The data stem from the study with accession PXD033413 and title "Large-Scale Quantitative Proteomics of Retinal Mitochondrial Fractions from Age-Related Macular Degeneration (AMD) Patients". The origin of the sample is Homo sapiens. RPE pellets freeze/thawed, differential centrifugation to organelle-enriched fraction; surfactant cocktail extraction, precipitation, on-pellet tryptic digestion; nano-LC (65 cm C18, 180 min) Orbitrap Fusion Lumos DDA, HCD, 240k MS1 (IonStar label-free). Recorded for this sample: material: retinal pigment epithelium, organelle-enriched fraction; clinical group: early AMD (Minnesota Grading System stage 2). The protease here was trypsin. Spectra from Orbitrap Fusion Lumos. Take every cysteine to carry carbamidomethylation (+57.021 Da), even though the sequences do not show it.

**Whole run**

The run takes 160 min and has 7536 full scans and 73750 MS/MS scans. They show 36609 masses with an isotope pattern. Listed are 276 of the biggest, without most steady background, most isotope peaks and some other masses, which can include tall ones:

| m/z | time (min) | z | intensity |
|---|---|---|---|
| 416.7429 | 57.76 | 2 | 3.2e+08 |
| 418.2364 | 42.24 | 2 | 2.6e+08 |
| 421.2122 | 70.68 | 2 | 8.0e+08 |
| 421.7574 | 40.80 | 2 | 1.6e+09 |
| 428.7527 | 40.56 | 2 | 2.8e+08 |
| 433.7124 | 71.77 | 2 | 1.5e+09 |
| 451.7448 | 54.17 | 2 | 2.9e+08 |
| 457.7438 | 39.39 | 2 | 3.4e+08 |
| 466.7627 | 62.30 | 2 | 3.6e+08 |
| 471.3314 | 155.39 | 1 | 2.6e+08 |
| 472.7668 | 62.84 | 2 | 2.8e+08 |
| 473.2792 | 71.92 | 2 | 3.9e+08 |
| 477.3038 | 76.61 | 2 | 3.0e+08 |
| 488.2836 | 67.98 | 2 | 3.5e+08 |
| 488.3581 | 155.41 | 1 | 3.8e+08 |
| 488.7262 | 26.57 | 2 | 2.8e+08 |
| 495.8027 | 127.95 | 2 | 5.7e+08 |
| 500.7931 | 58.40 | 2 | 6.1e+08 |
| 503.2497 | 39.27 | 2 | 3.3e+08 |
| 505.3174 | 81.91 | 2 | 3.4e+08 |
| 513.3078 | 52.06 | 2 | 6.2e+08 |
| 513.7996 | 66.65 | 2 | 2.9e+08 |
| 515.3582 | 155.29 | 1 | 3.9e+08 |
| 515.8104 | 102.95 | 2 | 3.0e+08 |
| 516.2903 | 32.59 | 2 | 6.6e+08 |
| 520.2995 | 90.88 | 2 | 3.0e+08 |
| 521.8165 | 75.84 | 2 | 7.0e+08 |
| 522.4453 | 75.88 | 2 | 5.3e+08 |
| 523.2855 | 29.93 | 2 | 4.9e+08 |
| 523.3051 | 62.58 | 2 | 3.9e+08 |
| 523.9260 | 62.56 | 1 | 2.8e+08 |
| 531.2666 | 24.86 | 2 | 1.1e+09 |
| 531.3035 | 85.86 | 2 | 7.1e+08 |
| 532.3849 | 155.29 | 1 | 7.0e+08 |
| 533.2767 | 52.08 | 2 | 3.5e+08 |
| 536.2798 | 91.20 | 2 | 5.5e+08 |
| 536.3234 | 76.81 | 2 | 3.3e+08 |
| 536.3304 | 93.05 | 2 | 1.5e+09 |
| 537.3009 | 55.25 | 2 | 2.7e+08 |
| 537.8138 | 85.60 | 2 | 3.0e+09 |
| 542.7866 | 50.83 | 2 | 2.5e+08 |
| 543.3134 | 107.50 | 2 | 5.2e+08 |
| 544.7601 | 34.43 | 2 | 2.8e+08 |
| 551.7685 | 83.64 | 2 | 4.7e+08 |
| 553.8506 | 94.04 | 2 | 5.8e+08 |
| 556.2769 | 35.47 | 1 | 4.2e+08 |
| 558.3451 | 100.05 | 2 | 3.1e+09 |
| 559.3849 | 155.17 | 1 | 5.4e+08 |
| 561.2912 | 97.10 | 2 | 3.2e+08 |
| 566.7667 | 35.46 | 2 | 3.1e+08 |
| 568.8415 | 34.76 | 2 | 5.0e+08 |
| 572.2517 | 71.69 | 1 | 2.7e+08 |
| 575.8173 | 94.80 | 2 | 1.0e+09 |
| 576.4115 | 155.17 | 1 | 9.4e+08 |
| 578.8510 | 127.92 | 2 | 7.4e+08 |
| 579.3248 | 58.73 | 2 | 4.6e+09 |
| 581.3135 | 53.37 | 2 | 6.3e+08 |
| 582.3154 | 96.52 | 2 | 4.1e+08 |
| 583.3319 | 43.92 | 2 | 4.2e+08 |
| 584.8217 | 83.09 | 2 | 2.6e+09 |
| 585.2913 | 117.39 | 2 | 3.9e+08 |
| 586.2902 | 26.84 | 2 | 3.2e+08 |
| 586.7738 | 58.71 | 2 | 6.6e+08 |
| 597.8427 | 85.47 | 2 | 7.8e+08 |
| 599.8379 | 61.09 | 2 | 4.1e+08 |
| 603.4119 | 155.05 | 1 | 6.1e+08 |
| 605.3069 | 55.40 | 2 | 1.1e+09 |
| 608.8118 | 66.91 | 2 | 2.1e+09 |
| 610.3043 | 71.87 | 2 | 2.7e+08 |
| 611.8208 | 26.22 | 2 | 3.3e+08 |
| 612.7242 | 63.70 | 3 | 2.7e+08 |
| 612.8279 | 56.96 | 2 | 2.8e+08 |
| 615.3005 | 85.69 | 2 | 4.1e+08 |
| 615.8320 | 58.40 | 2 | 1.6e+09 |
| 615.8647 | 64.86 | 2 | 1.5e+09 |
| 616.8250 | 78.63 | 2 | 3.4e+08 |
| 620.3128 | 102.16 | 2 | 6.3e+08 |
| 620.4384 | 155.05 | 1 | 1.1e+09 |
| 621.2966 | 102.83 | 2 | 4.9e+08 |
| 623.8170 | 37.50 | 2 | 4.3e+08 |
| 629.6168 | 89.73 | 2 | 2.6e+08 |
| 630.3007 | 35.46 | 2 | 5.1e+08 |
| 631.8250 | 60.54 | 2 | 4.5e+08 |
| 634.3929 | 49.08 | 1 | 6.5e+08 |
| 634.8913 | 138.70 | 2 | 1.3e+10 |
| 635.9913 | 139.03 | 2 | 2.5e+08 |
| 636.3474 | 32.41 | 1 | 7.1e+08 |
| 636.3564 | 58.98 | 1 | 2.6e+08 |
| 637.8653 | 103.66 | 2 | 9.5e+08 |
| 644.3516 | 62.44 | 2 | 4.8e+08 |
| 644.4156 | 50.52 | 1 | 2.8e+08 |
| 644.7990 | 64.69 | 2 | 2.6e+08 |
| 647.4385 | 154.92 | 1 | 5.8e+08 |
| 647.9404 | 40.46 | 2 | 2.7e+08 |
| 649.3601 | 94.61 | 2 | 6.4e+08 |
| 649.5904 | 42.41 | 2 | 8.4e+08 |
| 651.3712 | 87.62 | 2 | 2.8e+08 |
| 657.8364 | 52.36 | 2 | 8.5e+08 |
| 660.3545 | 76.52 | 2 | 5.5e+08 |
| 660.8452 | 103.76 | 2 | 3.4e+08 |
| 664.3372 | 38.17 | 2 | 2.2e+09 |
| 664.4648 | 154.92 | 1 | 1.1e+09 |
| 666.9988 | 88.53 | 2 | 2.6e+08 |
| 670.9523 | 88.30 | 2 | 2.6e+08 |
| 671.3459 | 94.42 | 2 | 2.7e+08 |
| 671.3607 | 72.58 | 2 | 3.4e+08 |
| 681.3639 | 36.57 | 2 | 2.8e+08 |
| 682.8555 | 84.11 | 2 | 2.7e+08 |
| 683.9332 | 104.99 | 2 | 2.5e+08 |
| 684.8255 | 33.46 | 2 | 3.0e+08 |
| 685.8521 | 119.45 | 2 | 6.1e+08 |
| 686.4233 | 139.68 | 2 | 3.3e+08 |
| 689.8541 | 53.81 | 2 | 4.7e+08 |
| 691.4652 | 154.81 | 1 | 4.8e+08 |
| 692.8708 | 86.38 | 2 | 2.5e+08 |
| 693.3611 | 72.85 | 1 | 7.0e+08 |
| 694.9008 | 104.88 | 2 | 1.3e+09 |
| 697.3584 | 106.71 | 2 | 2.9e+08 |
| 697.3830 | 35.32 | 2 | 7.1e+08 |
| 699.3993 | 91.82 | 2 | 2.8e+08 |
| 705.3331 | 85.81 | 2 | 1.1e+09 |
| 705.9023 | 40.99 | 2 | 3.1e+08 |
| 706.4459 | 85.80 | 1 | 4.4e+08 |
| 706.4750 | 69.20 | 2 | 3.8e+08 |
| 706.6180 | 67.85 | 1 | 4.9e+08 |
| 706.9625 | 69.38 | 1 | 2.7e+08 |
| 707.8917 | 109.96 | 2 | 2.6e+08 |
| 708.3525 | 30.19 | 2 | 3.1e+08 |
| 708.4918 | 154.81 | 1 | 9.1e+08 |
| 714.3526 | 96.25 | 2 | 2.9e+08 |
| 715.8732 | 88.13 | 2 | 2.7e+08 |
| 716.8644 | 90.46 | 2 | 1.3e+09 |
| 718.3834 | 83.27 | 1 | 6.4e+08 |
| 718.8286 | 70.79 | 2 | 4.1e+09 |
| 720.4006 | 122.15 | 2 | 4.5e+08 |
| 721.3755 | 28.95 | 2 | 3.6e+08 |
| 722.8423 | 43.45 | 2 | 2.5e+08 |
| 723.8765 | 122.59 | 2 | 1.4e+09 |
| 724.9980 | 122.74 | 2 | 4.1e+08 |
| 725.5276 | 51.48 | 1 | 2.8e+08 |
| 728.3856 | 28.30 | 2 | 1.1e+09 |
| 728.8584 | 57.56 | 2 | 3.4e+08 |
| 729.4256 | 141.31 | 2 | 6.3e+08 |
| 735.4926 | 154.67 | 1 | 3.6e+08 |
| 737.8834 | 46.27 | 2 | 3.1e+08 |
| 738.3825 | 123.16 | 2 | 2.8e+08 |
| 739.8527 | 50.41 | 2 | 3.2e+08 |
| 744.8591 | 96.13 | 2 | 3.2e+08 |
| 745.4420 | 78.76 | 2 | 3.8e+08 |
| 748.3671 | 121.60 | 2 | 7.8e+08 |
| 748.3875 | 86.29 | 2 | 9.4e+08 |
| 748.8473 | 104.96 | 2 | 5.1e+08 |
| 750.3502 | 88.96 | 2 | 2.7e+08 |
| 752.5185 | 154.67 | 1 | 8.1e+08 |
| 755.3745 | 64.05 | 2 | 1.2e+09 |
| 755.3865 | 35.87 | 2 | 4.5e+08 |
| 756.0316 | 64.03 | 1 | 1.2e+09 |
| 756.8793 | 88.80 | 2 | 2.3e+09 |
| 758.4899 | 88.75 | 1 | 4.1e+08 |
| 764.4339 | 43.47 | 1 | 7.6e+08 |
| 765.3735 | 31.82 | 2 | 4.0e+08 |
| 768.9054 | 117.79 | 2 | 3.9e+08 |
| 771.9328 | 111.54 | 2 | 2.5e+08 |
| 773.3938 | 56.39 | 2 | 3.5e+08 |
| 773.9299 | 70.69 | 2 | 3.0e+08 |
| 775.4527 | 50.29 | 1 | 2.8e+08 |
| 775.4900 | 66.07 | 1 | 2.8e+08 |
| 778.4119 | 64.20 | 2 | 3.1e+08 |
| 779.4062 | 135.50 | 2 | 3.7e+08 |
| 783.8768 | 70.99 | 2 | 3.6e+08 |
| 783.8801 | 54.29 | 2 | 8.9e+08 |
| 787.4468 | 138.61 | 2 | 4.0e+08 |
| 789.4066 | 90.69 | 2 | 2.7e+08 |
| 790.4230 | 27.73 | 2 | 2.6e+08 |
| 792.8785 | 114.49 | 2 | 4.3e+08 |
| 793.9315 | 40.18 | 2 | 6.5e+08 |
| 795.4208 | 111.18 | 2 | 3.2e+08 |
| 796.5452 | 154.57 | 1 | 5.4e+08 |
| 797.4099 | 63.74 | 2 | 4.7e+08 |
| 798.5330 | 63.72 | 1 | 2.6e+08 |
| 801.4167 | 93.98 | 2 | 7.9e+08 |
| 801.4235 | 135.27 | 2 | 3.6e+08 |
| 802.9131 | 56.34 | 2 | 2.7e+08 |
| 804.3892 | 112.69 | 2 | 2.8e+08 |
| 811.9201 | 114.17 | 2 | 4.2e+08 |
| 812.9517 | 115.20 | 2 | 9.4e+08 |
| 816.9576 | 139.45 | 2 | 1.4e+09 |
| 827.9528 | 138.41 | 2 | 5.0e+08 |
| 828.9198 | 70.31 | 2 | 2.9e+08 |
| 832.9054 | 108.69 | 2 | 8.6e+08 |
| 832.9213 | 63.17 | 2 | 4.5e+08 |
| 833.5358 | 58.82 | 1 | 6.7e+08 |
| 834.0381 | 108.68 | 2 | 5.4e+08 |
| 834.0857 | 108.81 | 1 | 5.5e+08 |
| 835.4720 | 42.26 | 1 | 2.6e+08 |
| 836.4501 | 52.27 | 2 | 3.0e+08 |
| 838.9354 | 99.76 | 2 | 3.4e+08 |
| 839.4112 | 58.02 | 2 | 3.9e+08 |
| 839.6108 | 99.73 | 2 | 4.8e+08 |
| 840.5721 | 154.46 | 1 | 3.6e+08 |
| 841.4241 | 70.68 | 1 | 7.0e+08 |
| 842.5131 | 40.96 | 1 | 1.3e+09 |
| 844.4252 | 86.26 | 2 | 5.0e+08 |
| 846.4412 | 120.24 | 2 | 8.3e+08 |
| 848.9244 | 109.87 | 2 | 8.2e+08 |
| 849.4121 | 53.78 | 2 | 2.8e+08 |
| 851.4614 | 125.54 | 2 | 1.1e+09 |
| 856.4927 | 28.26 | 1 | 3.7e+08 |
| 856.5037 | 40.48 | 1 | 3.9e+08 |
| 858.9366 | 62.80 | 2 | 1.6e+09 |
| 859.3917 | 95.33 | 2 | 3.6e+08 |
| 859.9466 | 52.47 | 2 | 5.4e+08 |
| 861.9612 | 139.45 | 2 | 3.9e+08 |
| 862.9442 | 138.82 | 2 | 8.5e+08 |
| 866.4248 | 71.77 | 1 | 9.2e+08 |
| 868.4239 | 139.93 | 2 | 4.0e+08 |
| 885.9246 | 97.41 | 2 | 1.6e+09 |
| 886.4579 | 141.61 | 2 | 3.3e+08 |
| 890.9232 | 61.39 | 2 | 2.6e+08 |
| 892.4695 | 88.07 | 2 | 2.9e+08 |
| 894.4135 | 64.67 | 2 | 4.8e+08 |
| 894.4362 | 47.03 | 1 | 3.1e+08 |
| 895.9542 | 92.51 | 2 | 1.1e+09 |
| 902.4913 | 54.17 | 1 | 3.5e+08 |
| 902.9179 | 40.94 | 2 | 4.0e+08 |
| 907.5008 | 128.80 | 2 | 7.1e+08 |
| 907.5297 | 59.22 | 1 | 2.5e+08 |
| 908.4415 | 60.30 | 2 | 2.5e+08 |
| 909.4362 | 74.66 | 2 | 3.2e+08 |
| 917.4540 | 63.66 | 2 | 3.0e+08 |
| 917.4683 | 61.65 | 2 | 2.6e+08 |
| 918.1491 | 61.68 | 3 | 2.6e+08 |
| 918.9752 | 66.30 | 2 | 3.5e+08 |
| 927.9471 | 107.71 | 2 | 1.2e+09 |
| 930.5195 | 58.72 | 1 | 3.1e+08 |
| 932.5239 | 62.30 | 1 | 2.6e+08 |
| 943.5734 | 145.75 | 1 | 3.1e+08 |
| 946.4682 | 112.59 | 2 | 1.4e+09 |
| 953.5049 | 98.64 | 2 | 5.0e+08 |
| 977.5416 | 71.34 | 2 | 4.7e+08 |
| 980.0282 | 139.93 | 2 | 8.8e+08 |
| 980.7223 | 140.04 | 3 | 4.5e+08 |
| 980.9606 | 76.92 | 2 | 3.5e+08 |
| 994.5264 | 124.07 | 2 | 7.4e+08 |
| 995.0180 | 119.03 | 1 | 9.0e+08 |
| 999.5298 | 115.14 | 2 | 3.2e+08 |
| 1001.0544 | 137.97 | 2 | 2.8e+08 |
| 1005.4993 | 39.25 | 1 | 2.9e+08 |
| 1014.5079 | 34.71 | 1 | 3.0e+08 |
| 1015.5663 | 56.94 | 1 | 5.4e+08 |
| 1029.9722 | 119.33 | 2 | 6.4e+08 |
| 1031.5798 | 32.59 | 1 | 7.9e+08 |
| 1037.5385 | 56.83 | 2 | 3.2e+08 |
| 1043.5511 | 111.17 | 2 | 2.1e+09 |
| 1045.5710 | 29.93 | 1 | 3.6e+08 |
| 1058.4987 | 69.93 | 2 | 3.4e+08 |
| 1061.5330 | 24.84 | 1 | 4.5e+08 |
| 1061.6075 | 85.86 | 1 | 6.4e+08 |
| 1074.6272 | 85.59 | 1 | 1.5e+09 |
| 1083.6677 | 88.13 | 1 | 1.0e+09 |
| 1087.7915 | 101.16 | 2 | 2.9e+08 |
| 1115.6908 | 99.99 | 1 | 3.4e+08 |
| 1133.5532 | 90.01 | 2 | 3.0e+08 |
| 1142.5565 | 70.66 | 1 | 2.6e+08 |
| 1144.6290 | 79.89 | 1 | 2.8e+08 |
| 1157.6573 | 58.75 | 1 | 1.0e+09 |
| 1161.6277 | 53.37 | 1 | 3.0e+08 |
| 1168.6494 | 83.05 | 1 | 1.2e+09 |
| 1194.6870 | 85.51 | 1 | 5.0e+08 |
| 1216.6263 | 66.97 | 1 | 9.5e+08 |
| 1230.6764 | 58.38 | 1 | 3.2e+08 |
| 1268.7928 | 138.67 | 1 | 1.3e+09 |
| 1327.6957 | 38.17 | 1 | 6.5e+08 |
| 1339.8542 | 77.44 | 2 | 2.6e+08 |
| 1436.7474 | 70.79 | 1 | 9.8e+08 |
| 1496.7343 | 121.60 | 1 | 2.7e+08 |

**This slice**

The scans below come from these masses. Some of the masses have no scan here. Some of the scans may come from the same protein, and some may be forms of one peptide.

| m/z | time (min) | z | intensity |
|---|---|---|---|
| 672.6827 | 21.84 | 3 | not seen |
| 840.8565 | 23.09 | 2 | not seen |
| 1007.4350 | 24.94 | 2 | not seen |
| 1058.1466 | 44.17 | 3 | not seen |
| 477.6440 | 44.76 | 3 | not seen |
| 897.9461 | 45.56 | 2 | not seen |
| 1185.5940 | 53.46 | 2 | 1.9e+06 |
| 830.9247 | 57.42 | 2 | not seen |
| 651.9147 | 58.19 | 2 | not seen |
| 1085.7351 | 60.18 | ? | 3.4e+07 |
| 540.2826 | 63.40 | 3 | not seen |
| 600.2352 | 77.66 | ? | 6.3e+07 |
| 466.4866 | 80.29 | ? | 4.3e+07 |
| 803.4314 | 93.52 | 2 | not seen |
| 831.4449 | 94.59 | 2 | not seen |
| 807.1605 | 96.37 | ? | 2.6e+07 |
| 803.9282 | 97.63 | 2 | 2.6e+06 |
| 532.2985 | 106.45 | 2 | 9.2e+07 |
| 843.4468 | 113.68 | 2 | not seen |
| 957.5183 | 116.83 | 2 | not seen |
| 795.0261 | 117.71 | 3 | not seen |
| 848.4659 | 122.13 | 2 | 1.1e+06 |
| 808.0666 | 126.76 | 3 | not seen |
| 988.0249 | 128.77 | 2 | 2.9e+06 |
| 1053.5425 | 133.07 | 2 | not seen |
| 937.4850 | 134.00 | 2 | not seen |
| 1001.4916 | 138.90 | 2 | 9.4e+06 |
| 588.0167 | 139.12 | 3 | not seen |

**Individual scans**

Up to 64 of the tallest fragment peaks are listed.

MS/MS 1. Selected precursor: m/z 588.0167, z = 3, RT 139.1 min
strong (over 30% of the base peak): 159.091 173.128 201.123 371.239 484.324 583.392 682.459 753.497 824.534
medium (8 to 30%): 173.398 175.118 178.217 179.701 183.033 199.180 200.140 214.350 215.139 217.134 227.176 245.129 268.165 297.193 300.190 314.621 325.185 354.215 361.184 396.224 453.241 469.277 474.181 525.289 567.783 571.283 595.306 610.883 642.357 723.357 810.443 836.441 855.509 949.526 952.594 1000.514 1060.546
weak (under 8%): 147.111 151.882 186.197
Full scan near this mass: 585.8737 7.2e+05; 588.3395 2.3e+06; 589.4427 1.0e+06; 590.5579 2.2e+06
Marked peaks:
175.12,y1 +R
371.24,y3 +PV
484.32,y4 +L
583.39,y5 +V
682.46,y6 +V
753.50,y7 +A
824.53,y8 +A
952.59,y9 +Q
201.12,b2 +SL
300.19,b3 +V
810.44,b8
354.22,y3-NH3
173.13,a2
268.17,int. PGL
325.19,int. GPGL
396.22,int. PGLQ
159.09,immonium W
Top candidate: SLVWGPGLQAAVVLPVR
Posterior probability: 99%
Close rivals: none found
From: Protein O-glucosyltransferase 3 (POGLUT3, Q7Z4H8)

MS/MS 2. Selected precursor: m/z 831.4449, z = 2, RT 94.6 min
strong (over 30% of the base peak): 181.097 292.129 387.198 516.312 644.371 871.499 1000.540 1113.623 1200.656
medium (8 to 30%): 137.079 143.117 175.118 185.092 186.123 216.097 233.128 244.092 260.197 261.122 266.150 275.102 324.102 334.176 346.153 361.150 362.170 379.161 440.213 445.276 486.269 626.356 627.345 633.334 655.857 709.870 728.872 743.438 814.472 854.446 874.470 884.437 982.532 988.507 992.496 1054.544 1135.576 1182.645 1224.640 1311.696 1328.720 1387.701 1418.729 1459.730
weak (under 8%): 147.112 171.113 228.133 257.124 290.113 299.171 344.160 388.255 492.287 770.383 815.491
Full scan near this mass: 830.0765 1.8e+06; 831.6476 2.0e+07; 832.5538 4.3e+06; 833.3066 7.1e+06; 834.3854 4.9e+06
Marked peaks:
147.11,y1 +K
260.20,y2 +L
388.26,y3 +Q
445.28,y4 +G
516.31,y5 +A
644.37,y6 +Q
743.44,y7 +V
814.47,y8 +A
871.50,y9 +G
1000.54,y10 +E
1113.62,y11 +L
1200.66,y12 +S
1328.72,y13 +Q
171.11,b2 +GI
334.18,b3 +Y
627.35,y6-NH3
982.53,y10-H2O
1182.65,y12-H2O
1311.70,y13-NH3
655.86,y13-H2O++
143.12,a2
216.10,int. QS
228.13,int. VQ
257.12,int. QAG
292.13,int. YQ
299.17,int. AVQ
361.15,int. YQS-H2O
379.16,int. YQS
Top candidate: GIYQSLEGAVQAGQLK
Posterior probability: 99%
Close rivals: none found
From: Plectin (PLEC, Q15149)
Probable co-eluting peptide: YCGKPYTYAYGLGLNHFVPDR/3 at m/z 831.07, with y1 175.12, b2 324.10, y3 387.20, y4 486.27, y5 633.33, y7 884.44, y9 1054.54, y11 1224.64, y12 1387.70

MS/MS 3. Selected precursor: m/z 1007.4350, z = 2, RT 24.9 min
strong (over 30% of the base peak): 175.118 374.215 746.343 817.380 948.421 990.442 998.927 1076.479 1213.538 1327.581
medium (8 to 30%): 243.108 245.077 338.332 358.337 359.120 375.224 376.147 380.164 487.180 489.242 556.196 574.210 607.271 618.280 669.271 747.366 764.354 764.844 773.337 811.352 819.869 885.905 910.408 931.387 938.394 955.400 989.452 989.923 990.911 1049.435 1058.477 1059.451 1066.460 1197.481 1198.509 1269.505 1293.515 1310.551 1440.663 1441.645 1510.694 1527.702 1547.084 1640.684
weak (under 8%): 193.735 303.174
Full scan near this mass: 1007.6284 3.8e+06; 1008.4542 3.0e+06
Marked peaks:
175.12,y1 +R
303.17,y2 +Q
374.22,y3 +A
489.24,y4 +D
618.28,y5 +E
746.34,y6 +Q
817.38,y7 +A
948.42,y8 +M
1076.48,y9 +Q
1213.54,y10 +H
607.27,y10++
1327.58,y11 +N
1440.66,y12 +I
1527.70,y13 +S
764.35,y13++
245.08,b2 +DE
359.12,b3 +N
487.18,b4 +Q
574.21,b5 +S
938.39,b8 +INH
1066.46,b9 +Q
931.39,y8-NH3
1058.48,y9-H2O
1059.45,y9-NH3
1310.55,y11-NH3
819.87,y14-NH3++
556.20,b5-H2O
1049.44,b9-NH3
998.93,precursor-NH3++
243.11,int. NQ
Top candidate: DENQSINHQMAQEDAQR
Posterior probability: 99%
Close rivals: none found
From: Annexin A7 (ANXA7, P20073)

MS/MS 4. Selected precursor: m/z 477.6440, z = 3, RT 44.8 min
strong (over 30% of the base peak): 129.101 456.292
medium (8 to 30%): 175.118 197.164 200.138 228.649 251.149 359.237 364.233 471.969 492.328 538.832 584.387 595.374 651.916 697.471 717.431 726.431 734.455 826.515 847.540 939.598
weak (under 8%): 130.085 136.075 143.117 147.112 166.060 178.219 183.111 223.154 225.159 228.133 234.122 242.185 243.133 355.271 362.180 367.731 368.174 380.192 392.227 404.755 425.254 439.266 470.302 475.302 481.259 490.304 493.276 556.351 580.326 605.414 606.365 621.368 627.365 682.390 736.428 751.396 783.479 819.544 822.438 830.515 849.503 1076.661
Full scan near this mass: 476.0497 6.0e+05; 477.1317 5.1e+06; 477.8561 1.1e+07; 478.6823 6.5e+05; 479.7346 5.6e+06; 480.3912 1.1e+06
Marked peaks:
175.12,y1 +R
359.24,y3 +AI
456.29,y4 +P
228.65,y4++
584.39,y5 +K
697.47,y6 +I
826.52,y7 +E
939.60,y8 +L
470.30,y8++
1076.66,y9 +H
538.83,y9++
595.37,y10++ +I
651.92,y11++ +L
242.19,b2 +KL
355.27,b3 +I
492.33,b4 +H
605.41,b5 +L
734.46,b6 +E
367.73,b6++
847.54,b7 +I
439.27,y4-NH3
404.76,y7-H2O++
225.16,b2-NH3
475.30,b4-NH3
717.43,b6-NH3
830.52,b7-NH3
819.54,a7
471.97,precursor-NH3+++
223.15,int. IH-CO
243.13,int. LE
251.15,int. IH
362.18,int. HLE-H2O
364.23,int. LIH
380.19,int. HLE
493.28,int. IHLE
Top candidate: KLIHLEIKPAIR
Posterior probability: 99%
Close rivals: none found
From: Dual specificity mitogen-activated protein kinase kinase 1 (MAP2K1, Q02750) (or a close relative)

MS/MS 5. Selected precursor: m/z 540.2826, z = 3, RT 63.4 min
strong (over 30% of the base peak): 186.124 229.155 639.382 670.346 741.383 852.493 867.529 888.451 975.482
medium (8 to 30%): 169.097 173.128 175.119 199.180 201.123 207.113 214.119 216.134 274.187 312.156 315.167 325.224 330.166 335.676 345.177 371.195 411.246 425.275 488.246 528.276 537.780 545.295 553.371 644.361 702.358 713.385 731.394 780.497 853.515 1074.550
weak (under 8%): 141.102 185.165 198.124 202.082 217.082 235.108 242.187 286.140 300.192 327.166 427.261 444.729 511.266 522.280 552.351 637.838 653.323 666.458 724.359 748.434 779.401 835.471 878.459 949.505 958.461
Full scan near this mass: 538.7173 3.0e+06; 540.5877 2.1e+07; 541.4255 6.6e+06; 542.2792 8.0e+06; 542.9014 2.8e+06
Marked peaks:
175.12,y1 +R
274.19,y2 +V
411.25,y3 +H
670.35,y5 +MQ
335.68,y5++
741.38,y6 +A
371.20,y6++
888.45,y7 +F
444.73,y7++
975.48,y8 +S
488.25,y8++
1074.55,y9 +V
537.78,y9++
637.84,y11++ +SL
702.36,y12++ +E
216.13,b2 +SK
345.18,b3 +E
545.30,b5 +SL
644.36,b6 +V
731.39,b7 +S
878.46,b8 +F
949.51,b9 +A
522.28,y4-NH3
653.32,y5-NH3
724.36,y6-NH3
958.46,y8-NH3
198.12,b2-H2O
327.17,b3-H2O
713.39,b7-H2O
173.13,int. SL-CO
201.12,int. SL
207.11,int. SF-CO
217.08,int. ES
235.11,int. SF
300.19,int. SLV
312.16,int. ESL-H2O
330.17,int. ESL
Top candidate: SKESLVSFAMQHVR
Posterior probability: 99%
Close rivals: none found
From: DnaJ homolog subfamily C member 10 (DNAJC10, Q8IXB1)

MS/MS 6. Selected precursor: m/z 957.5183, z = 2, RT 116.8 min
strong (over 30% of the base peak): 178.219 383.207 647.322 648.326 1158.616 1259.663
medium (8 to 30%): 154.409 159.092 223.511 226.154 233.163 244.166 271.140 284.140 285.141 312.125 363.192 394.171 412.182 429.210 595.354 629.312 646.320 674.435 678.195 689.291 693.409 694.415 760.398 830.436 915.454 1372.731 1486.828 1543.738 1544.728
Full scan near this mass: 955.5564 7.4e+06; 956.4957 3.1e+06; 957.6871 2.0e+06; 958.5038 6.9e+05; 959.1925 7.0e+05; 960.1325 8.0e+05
Marked peaks:
244.17,y2 +PK
1158.62,y11
1259.66,y12 +T
429.21,b5
226.15,y2-H2O
412.18,b5-NH3
271.14,int. NGV
Top candidate: SANGVILTPGNTDGFLLPK
Posterior probability: 90%
Close rivals: none found
From: tRNA 2'-phosphotransferase 1 (TRPT1, Q86TN4)

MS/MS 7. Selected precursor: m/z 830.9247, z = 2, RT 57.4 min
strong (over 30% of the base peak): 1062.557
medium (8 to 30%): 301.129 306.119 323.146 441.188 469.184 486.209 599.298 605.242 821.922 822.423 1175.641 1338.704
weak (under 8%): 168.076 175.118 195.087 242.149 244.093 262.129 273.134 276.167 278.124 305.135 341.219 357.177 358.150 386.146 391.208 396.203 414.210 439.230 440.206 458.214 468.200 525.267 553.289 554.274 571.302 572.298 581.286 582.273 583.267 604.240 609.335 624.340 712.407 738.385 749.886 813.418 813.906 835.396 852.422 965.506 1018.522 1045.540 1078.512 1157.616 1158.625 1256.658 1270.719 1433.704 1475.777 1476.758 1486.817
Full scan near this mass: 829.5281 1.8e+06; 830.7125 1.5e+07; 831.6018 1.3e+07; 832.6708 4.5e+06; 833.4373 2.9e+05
Marked peaks:
175.12,y1 +R
276.17,y2 +T
439.23,y3 +Y
609.34,y5 +AV
738.39,y6 +E
852.42,y7 +N
965.51,y8 +L
1062.56,y9 +P
1175.64,y10 +L
1338.70,y11 +Y
1475.78,y12 +H
323.15,b3 +QGH
486.21,b4 +Y
599.30,b5 +L
835.40,y7-NH3
1045.54,y9-NH3
1158.63,y10-NH3
168.08,b2-H2O
305.14,b3-H2O
306.12,b3-NH3
468.20,b4-H2O
469.18,b4-NH3
581.29,b5-H2O
458.21,a4
571.30,a5
821.92,precursor-H2O++
195.09,int. GH
244.09,int. NE
273.13,int. HY-CO
301.13,int. HY
357.18,int. LNE
358.15,int. GHY
414.21,int. HYL
525.27,int. PLNEA
822.42,precursor-H2O++ iso1
Top candidate: QGHYLPLNEAVYTR
Posterior probability: 99%
Close rivals: none found
From: Long-chain fatty acid transport protein 1 (SLC27A1, Q6PCB7)

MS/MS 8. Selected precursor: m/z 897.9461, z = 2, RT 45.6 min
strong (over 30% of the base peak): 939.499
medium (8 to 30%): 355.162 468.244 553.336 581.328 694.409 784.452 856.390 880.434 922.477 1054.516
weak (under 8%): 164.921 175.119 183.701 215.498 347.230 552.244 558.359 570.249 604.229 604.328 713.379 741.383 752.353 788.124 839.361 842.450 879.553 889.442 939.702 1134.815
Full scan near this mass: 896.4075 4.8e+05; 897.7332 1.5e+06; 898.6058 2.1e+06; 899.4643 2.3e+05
Marked peaks:
175.12,y1 +R
842.45,y7
939.50,y8 +P
1054.52,y9 +D
741.38,b7
856.39,b8 +D
922.48,y8-NH3
839.36,b8-NH3
889.44,precursor-NH3++
Top candidate: AGLTFNHDPPLSQNQR
Posterior probability: 90%
Close rivals: none found
From: Protein MON2 homolog (MON2, Q7Z3U7)

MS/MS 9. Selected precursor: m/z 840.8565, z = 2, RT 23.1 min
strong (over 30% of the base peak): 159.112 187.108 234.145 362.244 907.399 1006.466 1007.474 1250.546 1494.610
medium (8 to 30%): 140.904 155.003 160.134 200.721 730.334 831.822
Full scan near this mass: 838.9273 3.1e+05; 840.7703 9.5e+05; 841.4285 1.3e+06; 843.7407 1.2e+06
Marked peaks:
234.15,y2 +SK
362.24,y3 +K
907.40,y8
1006.47,y9 +V
1250.55,y11 +DE
1494.61,y13 +ED
187.11,b2 +SV
159.11,a2
1007.47,y9 iso1
Top candidate: SVEDDEVGDEEDKSK
Posterior probability: 90%
Close rivals: none found
From: Bridge-like lipid transfer protein family member 2 (BLTP2, Q14667)

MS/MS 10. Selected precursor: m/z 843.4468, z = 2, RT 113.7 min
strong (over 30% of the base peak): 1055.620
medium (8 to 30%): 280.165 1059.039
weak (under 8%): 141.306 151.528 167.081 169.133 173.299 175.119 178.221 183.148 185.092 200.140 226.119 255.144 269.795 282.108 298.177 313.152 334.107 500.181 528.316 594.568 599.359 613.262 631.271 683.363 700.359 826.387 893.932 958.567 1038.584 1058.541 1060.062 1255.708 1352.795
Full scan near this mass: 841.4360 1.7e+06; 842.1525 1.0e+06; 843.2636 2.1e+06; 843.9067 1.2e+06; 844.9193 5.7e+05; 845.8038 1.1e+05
Marked peaks:
175.12,y1 +R
958.57,y9
1055.62,y10 +P
528.32,y10++
1352.80,y13 +PSI
334.11,b3 +MSD
631.27,b6 +PSI
1038.58,y10-NH3
500.18,b5-H2O
613.26,b6-H2O
167.08,int. PS-H2O
185.09,int. PS
280.17,int. PSI-H2O
298.18,int. PSI
Top candidate: MSDPSIPSAATLINIR
Posterior probability: 90%
Close rivals: none found
From: Ras-related GTP-binding protein A (RRAGA, Q7L523) (or a close relative)

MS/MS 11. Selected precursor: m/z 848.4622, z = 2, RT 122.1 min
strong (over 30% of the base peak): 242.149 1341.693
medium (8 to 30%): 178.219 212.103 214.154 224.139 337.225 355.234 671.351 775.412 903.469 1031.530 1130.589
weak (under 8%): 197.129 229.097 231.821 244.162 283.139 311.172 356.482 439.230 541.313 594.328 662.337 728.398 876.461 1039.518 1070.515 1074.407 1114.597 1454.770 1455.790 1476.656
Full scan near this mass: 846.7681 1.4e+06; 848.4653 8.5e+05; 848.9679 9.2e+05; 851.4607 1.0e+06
Marked peaks:
775.41,y6
903.47,y7 +Q
1031.53,y8 +Q
1130.59,y9 +V
1341.69,y11 +PN
671.35,y11++
1454.77,y12 +I
242.15,b2 +QL
355.23,b3 +I
224.14,b2-H2O
337.23,b3-H2O
214.15,a2
212.10,int. PN
311.17,int. PNV
439.23,int. PNVQ
Top candidate: QLIPNVQQLEMNLR
Posterior probability: 99%
Close rivals: none found
From: Ras-related GTP-binding protein A (RRAGA, Q7L523) (or a close relative)

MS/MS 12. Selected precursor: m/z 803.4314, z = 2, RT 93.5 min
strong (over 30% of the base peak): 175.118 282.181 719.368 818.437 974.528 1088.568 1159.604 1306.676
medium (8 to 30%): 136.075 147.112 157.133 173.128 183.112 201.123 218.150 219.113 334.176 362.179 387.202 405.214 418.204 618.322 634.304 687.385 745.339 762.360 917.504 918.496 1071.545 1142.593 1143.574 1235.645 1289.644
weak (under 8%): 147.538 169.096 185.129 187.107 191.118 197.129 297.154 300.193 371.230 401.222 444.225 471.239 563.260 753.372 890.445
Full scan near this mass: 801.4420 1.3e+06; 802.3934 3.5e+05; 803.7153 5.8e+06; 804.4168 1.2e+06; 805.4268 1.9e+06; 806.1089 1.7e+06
Marked peaks:
175.12,y1 +R
418.20,y3 +QD
618.32,y5 +SI
719.37,y6 +T
818.44,y7 +V
917.50,y8 +V
974.53,y9 +G
1088.57,y10 +N
1159.60,y11 +A
1306.68,y12 +F
201.12,b2 +LS
300.19,b3 +V
1071.55,y10-NH3
1289.64,y12-NH3
183.11,b2-H2O
282.18,b3-H2O
173.13,a2
169.10,int. SV-H2O
187.11,int. SV
191.12,int. FA-CO
219.11,int. FA
334.18,int. SVF
405.21,int. SVFA
Top candidate: LSVFANGVVTSIQDR
Posterior probability: 99%
Close rivals: none found
From: ADP-ribosylation factor GTPase-activating protein 3 (ARFGAP3, Q9NP61)

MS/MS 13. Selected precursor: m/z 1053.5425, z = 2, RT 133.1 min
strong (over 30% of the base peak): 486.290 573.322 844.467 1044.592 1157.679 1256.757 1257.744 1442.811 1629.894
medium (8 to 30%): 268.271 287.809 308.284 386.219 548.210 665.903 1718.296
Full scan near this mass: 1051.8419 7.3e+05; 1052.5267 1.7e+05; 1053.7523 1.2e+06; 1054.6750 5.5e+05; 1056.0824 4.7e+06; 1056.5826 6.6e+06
Marked peaks:
486.29,y4
573.32,y5 +S
844.47,y8 +SAL
1044.59,y10 +SL
1157.68,y11 +L
1256.76,y12 +V
1442.81,y14 +DA
Top candidate: SSSSESVDAVLSLSALSPEIK
Posterior probability: 90%
Close rivals: none found
From: Neuronal acetylcholine receptor subunit alpha-3 (CHRNA3, P32297)

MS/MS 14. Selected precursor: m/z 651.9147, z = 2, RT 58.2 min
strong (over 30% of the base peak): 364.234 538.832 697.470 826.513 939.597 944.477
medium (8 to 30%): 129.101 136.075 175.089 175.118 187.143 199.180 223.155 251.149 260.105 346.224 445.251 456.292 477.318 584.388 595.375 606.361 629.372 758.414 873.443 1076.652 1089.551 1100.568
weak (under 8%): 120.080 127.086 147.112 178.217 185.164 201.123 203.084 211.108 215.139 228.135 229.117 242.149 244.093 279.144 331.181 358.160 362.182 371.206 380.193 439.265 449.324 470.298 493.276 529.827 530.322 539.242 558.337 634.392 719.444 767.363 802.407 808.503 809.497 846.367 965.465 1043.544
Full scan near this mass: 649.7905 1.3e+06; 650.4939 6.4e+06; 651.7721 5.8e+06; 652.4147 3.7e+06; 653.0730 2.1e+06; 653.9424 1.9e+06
Against scan 4, the neutral mass is about 128.10 Da lighter. Shared peaks include that scan's y5, y6, y7, y8, y8++, y9, y9++ and y10++. Shifted by that mass: scan 4's b4 to 364.23 (b3 here), b5 to 477.32 (b4 here), b6 to 606.36 (b5 here), b7 to 719.44 (b6 here).
Marked peaks:
175.12,y1 +R
456.29,y4 +PAI
584.39,y5 +K
697.47,y6 +I
826.51,y7 +E
939.60,y8 +L
470.30,y8++
1076.65,y9 +H
538.83,y9++
595.38,y10++ +I
364.23,b3 +LIH
477.32,b4 +L
606.36,b5 +E
719.44,b6 +I
439.27,y4-NH3
808.50,y7-H2O
529.83,y9-H2O++
530.32,y9-NH3++
346.22,b3-H2O
199.18,a2
449.32,a4
223.16,int. IH-CO
251.15,int. IH
362.18,int. HLE-H2O
380.19,int. HLE
493.28,int. IHLE
Top candidate: LIHLEIKPAIR
Posterior probability: 99%
Close rivals: none found
From: Dual specificity mitogen-activated protein kinase kinase 1 (MAP2K1, Q02750) (or a close relative)

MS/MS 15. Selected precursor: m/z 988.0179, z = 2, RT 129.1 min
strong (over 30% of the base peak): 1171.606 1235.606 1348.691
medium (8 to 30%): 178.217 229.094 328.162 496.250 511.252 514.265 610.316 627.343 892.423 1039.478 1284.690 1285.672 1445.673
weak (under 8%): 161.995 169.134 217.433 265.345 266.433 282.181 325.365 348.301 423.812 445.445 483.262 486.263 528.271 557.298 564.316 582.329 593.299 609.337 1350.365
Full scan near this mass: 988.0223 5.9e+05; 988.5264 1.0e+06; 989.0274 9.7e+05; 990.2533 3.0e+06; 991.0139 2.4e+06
Marked peaks:
892.42,y7
1039.48,y8 +F
1235.61,y10 +PV
1348.69,y11 +L
528.27,b5
627.34,b6 +V
486.26,y4-CH4SO
1171.61,y10-CH4SO
1284.69,y11-CH4SO
282.18,b3-H2O
511.25,b5-NH3
609.34,b6-H2O
610.32,b6-NH3
229.09,int. NN
328.16,int. VNN
Top candidate: ISVNNVLPVFDNLM[+15.9949]QQK
Posterior probability: 90%
Close rivals: none found
From: Cathepsin D (CTSD, P07339)

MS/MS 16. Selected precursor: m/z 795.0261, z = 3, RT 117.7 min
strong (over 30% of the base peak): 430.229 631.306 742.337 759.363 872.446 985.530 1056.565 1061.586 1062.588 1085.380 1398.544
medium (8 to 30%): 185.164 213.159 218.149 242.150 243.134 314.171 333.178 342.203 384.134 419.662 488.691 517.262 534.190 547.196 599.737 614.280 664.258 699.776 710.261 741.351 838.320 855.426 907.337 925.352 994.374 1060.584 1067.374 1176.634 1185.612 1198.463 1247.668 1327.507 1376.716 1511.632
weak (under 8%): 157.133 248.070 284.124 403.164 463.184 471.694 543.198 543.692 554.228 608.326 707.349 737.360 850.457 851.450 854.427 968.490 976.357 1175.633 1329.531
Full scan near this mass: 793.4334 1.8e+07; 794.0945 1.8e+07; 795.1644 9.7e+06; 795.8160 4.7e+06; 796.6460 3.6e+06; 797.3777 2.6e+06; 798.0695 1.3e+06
Marked peaks:
218.15,y2 +AK
333.18,y3 +D
430.23,y4 +P
517.26,y5 +S
631.31,y6 +N
759.36,y7 +Q
872.45,y8 +L
985.53,y9 +I
1056.57,y10 +A
1185.61,y11 +E
384.13,b3 +DMH
547.20,b4 +Y
710.26,b5 +Y
838.32,b6 +Q
419.66,b6++
925.35,b7 +S
463.18,b7++
1085.38,b8 +C
543.20,b8++
1198.46,b9 +L
599.74,b9++
1327.51,b10 +E
664.26,b10++
1398.54,b11 +A
699.78,b11++
1511.63,b12 +I
614.28,y6-NH3
741.35,y7-H2O
742.34,y7-NH3
855.43,y8-NH3
907.34,b7-H2O
1067.37,b8-H2O
534.19,b8-H2O++
242.15,int. LQ
243.13,int. LE
248.07,int. SC
284.12,int. PDA
314.17,int. LEA
403.16,int. CLE
Top candidate: DMHYYQSCLEAILQNSPDAK
Posterior probability: 99%
Close rivals: none found
From: Ras-related GTP-binding protein A (RRAGA, Q7L523) (or a close relative)

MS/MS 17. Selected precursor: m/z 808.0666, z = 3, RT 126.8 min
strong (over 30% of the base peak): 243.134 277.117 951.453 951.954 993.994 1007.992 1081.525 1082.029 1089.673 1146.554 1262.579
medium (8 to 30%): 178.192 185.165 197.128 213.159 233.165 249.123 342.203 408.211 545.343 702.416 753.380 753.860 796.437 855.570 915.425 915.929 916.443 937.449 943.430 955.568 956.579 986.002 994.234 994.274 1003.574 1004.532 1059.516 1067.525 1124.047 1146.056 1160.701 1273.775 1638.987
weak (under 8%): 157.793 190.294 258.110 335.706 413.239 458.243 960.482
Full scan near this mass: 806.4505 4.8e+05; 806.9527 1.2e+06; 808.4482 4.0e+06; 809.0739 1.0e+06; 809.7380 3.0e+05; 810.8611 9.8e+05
Marked peaks:
408.21,y3 +FEL
796.44,b8
1262.58,b12
915.93,b17++
951.45,b18++ +A
1007.99,b19++ +I
1081.53,b20++ +F
1146.06,b21++ +E
243.13,y2-H2O
951.95,b18++ iso1
1082.03,b20++ iso1
1146.55,b21++ iso1
Top candidate: TPGRPLSSYGMDSRPPMAIFEL
Posterior probability: 90%
Close rivals: none found
From: Dual specificity mitogen-activated protein kinase kinase 1 (MAP2K1, Q02750)

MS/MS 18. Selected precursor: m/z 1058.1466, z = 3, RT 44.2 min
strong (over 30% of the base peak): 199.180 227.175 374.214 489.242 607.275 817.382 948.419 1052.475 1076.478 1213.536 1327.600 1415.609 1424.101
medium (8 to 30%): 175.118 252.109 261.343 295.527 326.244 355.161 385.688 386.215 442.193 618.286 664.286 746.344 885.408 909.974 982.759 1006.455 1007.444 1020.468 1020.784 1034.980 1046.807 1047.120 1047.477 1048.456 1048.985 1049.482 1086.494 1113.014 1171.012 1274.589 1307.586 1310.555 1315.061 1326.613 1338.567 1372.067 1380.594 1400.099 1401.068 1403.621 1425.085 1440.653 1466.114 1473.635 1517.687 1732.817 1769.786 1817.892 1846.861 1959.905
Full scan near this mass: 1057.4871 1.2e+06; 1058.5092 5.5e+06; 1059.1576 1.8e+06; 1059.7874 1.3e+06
Compared with scan 3, this peptide measures about 1158.56 Da heavier. Shared peaks include that scan's y6, y7, y8, y9, y10, y10++, y11 and y12. Shifted by that mass: scan 3's b2 to 1403.62 (b12 here), b3 to 1517.69 (b13 here).
Marked peaks:
175.12,y1 +R
374.21,y3 +AQ
489.24,y4 +D
618.29,y5 +E
746.34,y6 +Q
817.38,y7 +A
948.42,y8 +M
1076.48,y9 +Q
1213.54,y10 +H
607.28,y10++
1327.60,y11 +N
664.29,y11++
1440.65,y12 +I
1769.79,y15 +NQS
885.41,y15++
1007.44,y17++ +DE
1171.01,y20++ +GNR
1315.06,y22++ +CQ
1380.59,y23++ +M
1424.10,y24++ +S
1473.64,y25++ +V
982.76,y25+++
227.18,b2 +LL
326.24,b3 +V
1274.59,b11
1403.62,b12 +E
1517.69,b13 +N
1959.91,b17
1048.99,b18++ +H
1113.01,b19++ +Q
1400.10,b24++
1310.56,y11-NH3
1372.07,y23-NH3++
1415.61,y24-NH3++
199.18,a2
1052.48,precursor-NH3+++
252.11,int. NH
1049.48,b18++ iso1
Top candidate: LLVSMCQGNRDENQSINHQMAQEDAQR
Posterior probability: 99%
Close rivals: none found
From: Annexin A7 (ANXA7, P20073)

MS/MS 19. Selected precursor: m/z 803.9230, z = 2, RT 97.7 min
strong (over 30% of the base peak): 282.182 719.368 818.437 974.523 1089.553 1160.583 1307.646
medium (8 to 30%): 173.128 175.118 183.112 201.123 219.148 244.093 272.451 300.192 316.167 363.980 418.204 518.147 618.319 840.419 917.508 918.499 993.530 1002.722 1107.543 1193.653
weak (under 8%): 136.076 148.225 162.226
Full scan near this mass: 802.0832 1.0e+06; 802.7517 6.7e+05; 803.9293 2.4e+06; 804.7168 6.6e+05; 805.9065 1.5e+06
Compared with scan 12, this peptide measures about 0.98 Da heavier. The peaks in common include that scan's b3, y1, y3, y5, y6, y7, y8 and y9. Moved by the same mass: that scan's y10 to 1089.55, y11 to 1160.58, y12 to 1307.65.
Marked peaks:
175.12,y1 +R
418.20,y3 +QD
618.32,y5 +SI
719.37,y6 +T
818.44,y7 +V
917.51,y8 +V
974.52,y9 +G
1089.55,y10 +N[+0.9840]
1160.58,y11 +A
1307.65,y12 +F
201.12,b2 +LS
300.19,b3 +V
183.11,b2-H2O
282.18,b3-H2O
173.13,a2
244.09,int. QD
Top candidate: LSVFAN[+0.9840]GVVTSIQDR
Posterior probability: 99%
Close rivals: none found
From: ADP-ribosylation factor GTPase-activating protein 3 (ARFGAP3, Q9NP61)

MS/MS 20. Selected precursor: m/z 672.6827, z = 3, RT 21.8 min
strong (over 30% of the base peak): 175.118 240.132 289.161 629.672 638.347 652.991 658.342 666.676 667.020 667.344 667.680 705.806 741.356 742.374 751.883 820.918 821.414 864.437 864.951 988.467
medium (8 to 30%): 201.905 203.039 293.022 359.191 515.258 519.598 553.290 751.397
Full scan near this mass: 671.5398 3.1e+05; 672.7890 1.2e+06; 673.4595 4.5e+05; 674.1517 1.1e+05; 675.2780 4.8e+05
Marked peaks:
175.12,y1 +R
289.16,y2 +N
515.26,y4 +PE
741.36,y6 +PE
359.19,b3 +EKT
553.29,b5 +PP
638.35,b11++
751.40,b13++ +PE
864.44,b15++ +PE
820.92,y14-NH3++
240.13,b2-H2O
666.68,precursor-H2O+++
667.02,precursor-NH3+++
821.41,y14-NH3++ iso1
Top candidate: EKTPPRPQGQRPEPENR
Posterior probability: 90%
Close rivals: none found
From: E3 ubiquitin-protein ligase RNF185 (RNF185, Q96GF1)

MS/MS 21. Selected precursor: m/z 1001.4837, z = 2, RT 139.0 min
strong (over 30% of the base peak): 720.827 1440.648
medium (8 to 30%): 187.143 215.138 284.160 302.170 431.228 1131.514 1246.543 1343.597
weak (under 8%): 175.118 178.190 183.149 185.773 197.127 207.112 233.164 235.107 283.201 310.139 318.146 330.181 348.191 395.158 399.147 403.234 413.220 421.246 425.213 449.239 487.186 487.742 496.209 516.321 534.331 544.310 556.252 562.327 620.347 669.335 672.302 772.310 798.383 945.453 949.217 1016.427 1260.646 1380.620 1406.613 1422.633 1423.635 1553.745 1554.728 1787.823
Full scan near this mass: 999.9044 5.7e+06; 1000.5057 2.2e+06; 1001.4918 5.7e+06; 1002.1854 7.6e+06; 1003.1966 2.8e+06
Marked peaks:
175.12,y1 +R
425.21,y3 +SY
556.25,y4 +M
669.34,y5 +L
798.38,y6 +E
945.45,y7 +F
1131.51,y9 +GE
1246.54,y10 +D
1343.60,y11 +P
672.30,y11++
1440.65,y12 +P
720.83,y12++
1553.75,y13 +I
1787.82,y15 +SF
215.14,b2 +TI
302.17,b3 +S
449.24,b4 +F
562.33,b5 +I
1422.63,y12-H2O
1423.64,y12-NH3
197.13,b2-H2O
284.16,b3-H2O
431.23,b4-H2O
544.31,b5-H2O
187.14,a2
421.25,a4
534.33,a5
207.11,int. SF-CO
235.11,int. SF
310.14,int. PPD
330.18,int. ISF-H2O
348.19,int. ISF
Top candidate: TISFIPPDGEFELMSYR
Posterior probability: 99%
Close rivals: none found
From: AP-1 complex subunit mu-1 (AP1M1, Q9BXS5)

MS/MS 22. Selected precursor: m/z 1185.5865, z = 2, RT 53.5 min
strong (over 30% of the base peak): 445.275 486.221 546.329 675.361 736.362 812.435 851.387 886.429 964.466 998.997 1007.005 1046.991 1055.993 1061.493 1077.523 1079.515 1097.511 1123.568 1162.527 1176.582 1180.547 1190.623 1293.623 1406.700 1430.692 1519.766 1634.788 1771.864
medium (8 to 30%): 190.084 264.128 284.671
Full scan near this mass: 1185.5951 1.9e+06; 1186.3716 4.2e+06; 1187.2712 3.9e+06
Marked peaks:
445.28,y4
546.33,y5 +T
675.36,y6 +E
812.44,y7 +H
1077.52,y9 +HQ
1190.62,y10 +L
1406.70,y12 +TD
1519.77,y13 +L
1634.79,y14 +D
1771.86,y15 +H
886.43,y15++
1007.01,y17++ +QL
486.22,b4
736.36,b6 +LH
851.39,b7 +D
964.47,b8 +L
1180.55,b10 +TD
1293.62,b11 +L
1430.69,b12 +H
1055.99,b18++
1162.53,b10-H2O
1046.99,b18-H2O++
1176.58,precursor-H2O++
Top candidate: LEDQLHDLTDLHQHETANLK
Posterior probability: 99%
Close rivals: none found
From: Transmembrane and coiled-coil domain protein 3 (TMCC3, Q9ULS5)

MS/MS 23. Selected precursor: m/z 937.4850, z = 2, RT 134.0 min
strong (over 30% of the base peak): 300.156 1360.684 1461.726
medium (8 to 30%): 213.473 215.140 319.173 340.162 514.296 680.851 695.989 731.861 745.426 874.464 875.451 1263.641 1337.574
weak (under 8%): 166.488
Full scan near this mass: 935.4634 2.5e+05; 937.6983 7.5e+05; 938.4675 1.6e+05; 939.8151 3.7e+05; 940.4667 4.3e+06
Marked peaks:
319.17,y3 +SGR
745.43,y7
874.46,y8 +E
1263.64,y11 +NQF
1360.68,y12 +P
680.85,y12++
1461.73,y13 +T
300.16,b3 +ADI
514.30,b5 +IT
215.14,int. IT
340.16,int. PNQ
Top candidate: ADIITPNQFEAELLSGR
Posterior probability: 90%
Close rivals: none found
From: Pyridoxal kinase (PDXK, O00764)

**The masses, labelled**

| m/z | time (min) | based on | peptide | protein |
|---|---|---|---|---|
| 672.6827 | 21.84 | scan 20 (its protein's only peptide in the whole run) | EKTPPRPQGQRPEPENR | RNF185 (rests on one peptide) |
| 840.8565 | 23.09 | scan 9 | SVEDDEVGDEEDKSK | BLTP2 |
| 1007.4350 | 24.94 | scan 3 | DENQSINHQMAQEDAQR | ANXA7 |
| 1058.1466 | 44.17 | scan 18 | LLVSMCQGNRDENQSINHQMAQEDAQR | ANXA7 |
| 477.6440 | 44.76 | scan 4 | KLIHLEIKPAIR | MAP2K1 (or a close relative) |
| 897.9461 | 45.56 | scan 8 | AGLTFNHDPPLSQNQR | MON2 |
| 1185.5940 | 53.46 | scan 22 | LEDQLHDLTDLHQHETANLK | TMCC3 |
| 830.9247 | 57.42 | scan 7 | QGHYLPLNEAVYTR | SLC27A1 |
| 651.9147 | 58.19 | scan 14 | LIHLEIKPAIR | MAP2K1 (or a close relative) |
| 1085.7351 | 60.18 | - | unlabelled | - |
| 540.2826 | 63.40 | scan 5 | SKESLVSFAMQHVR | DNAJC10 |
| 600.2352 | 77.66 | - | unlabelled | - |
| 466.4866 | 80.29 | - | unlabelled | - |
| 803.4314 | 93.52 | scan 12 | LSVFANGVVTSIQDR | ARFGAP3 |
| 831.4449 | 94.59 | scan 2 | GIYQSLEGAVQAGQLK | PLEC |
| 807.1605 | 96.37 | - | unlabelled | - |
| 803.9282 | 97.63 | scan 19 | LSVFAN[+0.9840]GVVTSIQDR | ARFGAP3 |
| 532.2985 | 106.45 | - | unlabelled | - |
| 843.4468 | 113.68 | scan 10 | MSDPSIPSAATLINIR | RRAGA (or a close relative) |
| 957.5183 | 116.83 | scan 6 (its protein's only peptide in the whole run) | SANGVILTPGNTDGFLLPK | TRPT1 (rests on one peptide) |
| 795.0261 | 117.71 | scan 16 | DMHYYQSCLEAILQNSPDAK | RRAGA (or a close relative) |
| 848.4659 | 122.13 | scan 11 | QLIPNVQQLEMNLR | RRAGA (or a close relative) |
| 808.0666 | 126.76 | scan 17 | TPGRPLSSYGMDSRPPMAIFEL | MAP2K1 |
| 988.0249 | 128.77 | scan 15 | ISVNNVLPVFDNLM[+15.9949]QQK | CTSD |
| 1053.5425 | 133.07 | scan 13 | SSSSESVDAVLSLSALSPEIK | CHRNA3 |
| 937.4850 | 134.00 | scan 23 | ADIITPNQFEAELLSGR | PDXK |
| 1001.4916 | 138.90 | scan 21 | TISFIPPDGEFELMSYR | AP1M1 |
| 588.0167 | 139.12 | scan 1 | SLVWGPGLQAAVVLPVR | POGLUT3 |

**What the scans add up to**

- Scans 3 and 18: 2 peptides of Annexin A7 (ANXA7, P20073). These scans cover residues 322-348 of its 488 residues.
- Scans 4, 14 and 17: 3 peptides of Dual specificity mitogen-activated protein kinase kinase 1 (MAP2K1, Q02750). These scans cover residues 97-108 and 292-313 of its 393 residues. 2 of the peptides could also come from a close relative.
- Scans 10, 11 and 16: 3 peptides of Ras-related GTP-binding protein A (RRAGA, Q7L523). These scans cover residues 102-121, 179-192 and 276-291 of its 313 residues. Each could also come from a close relative.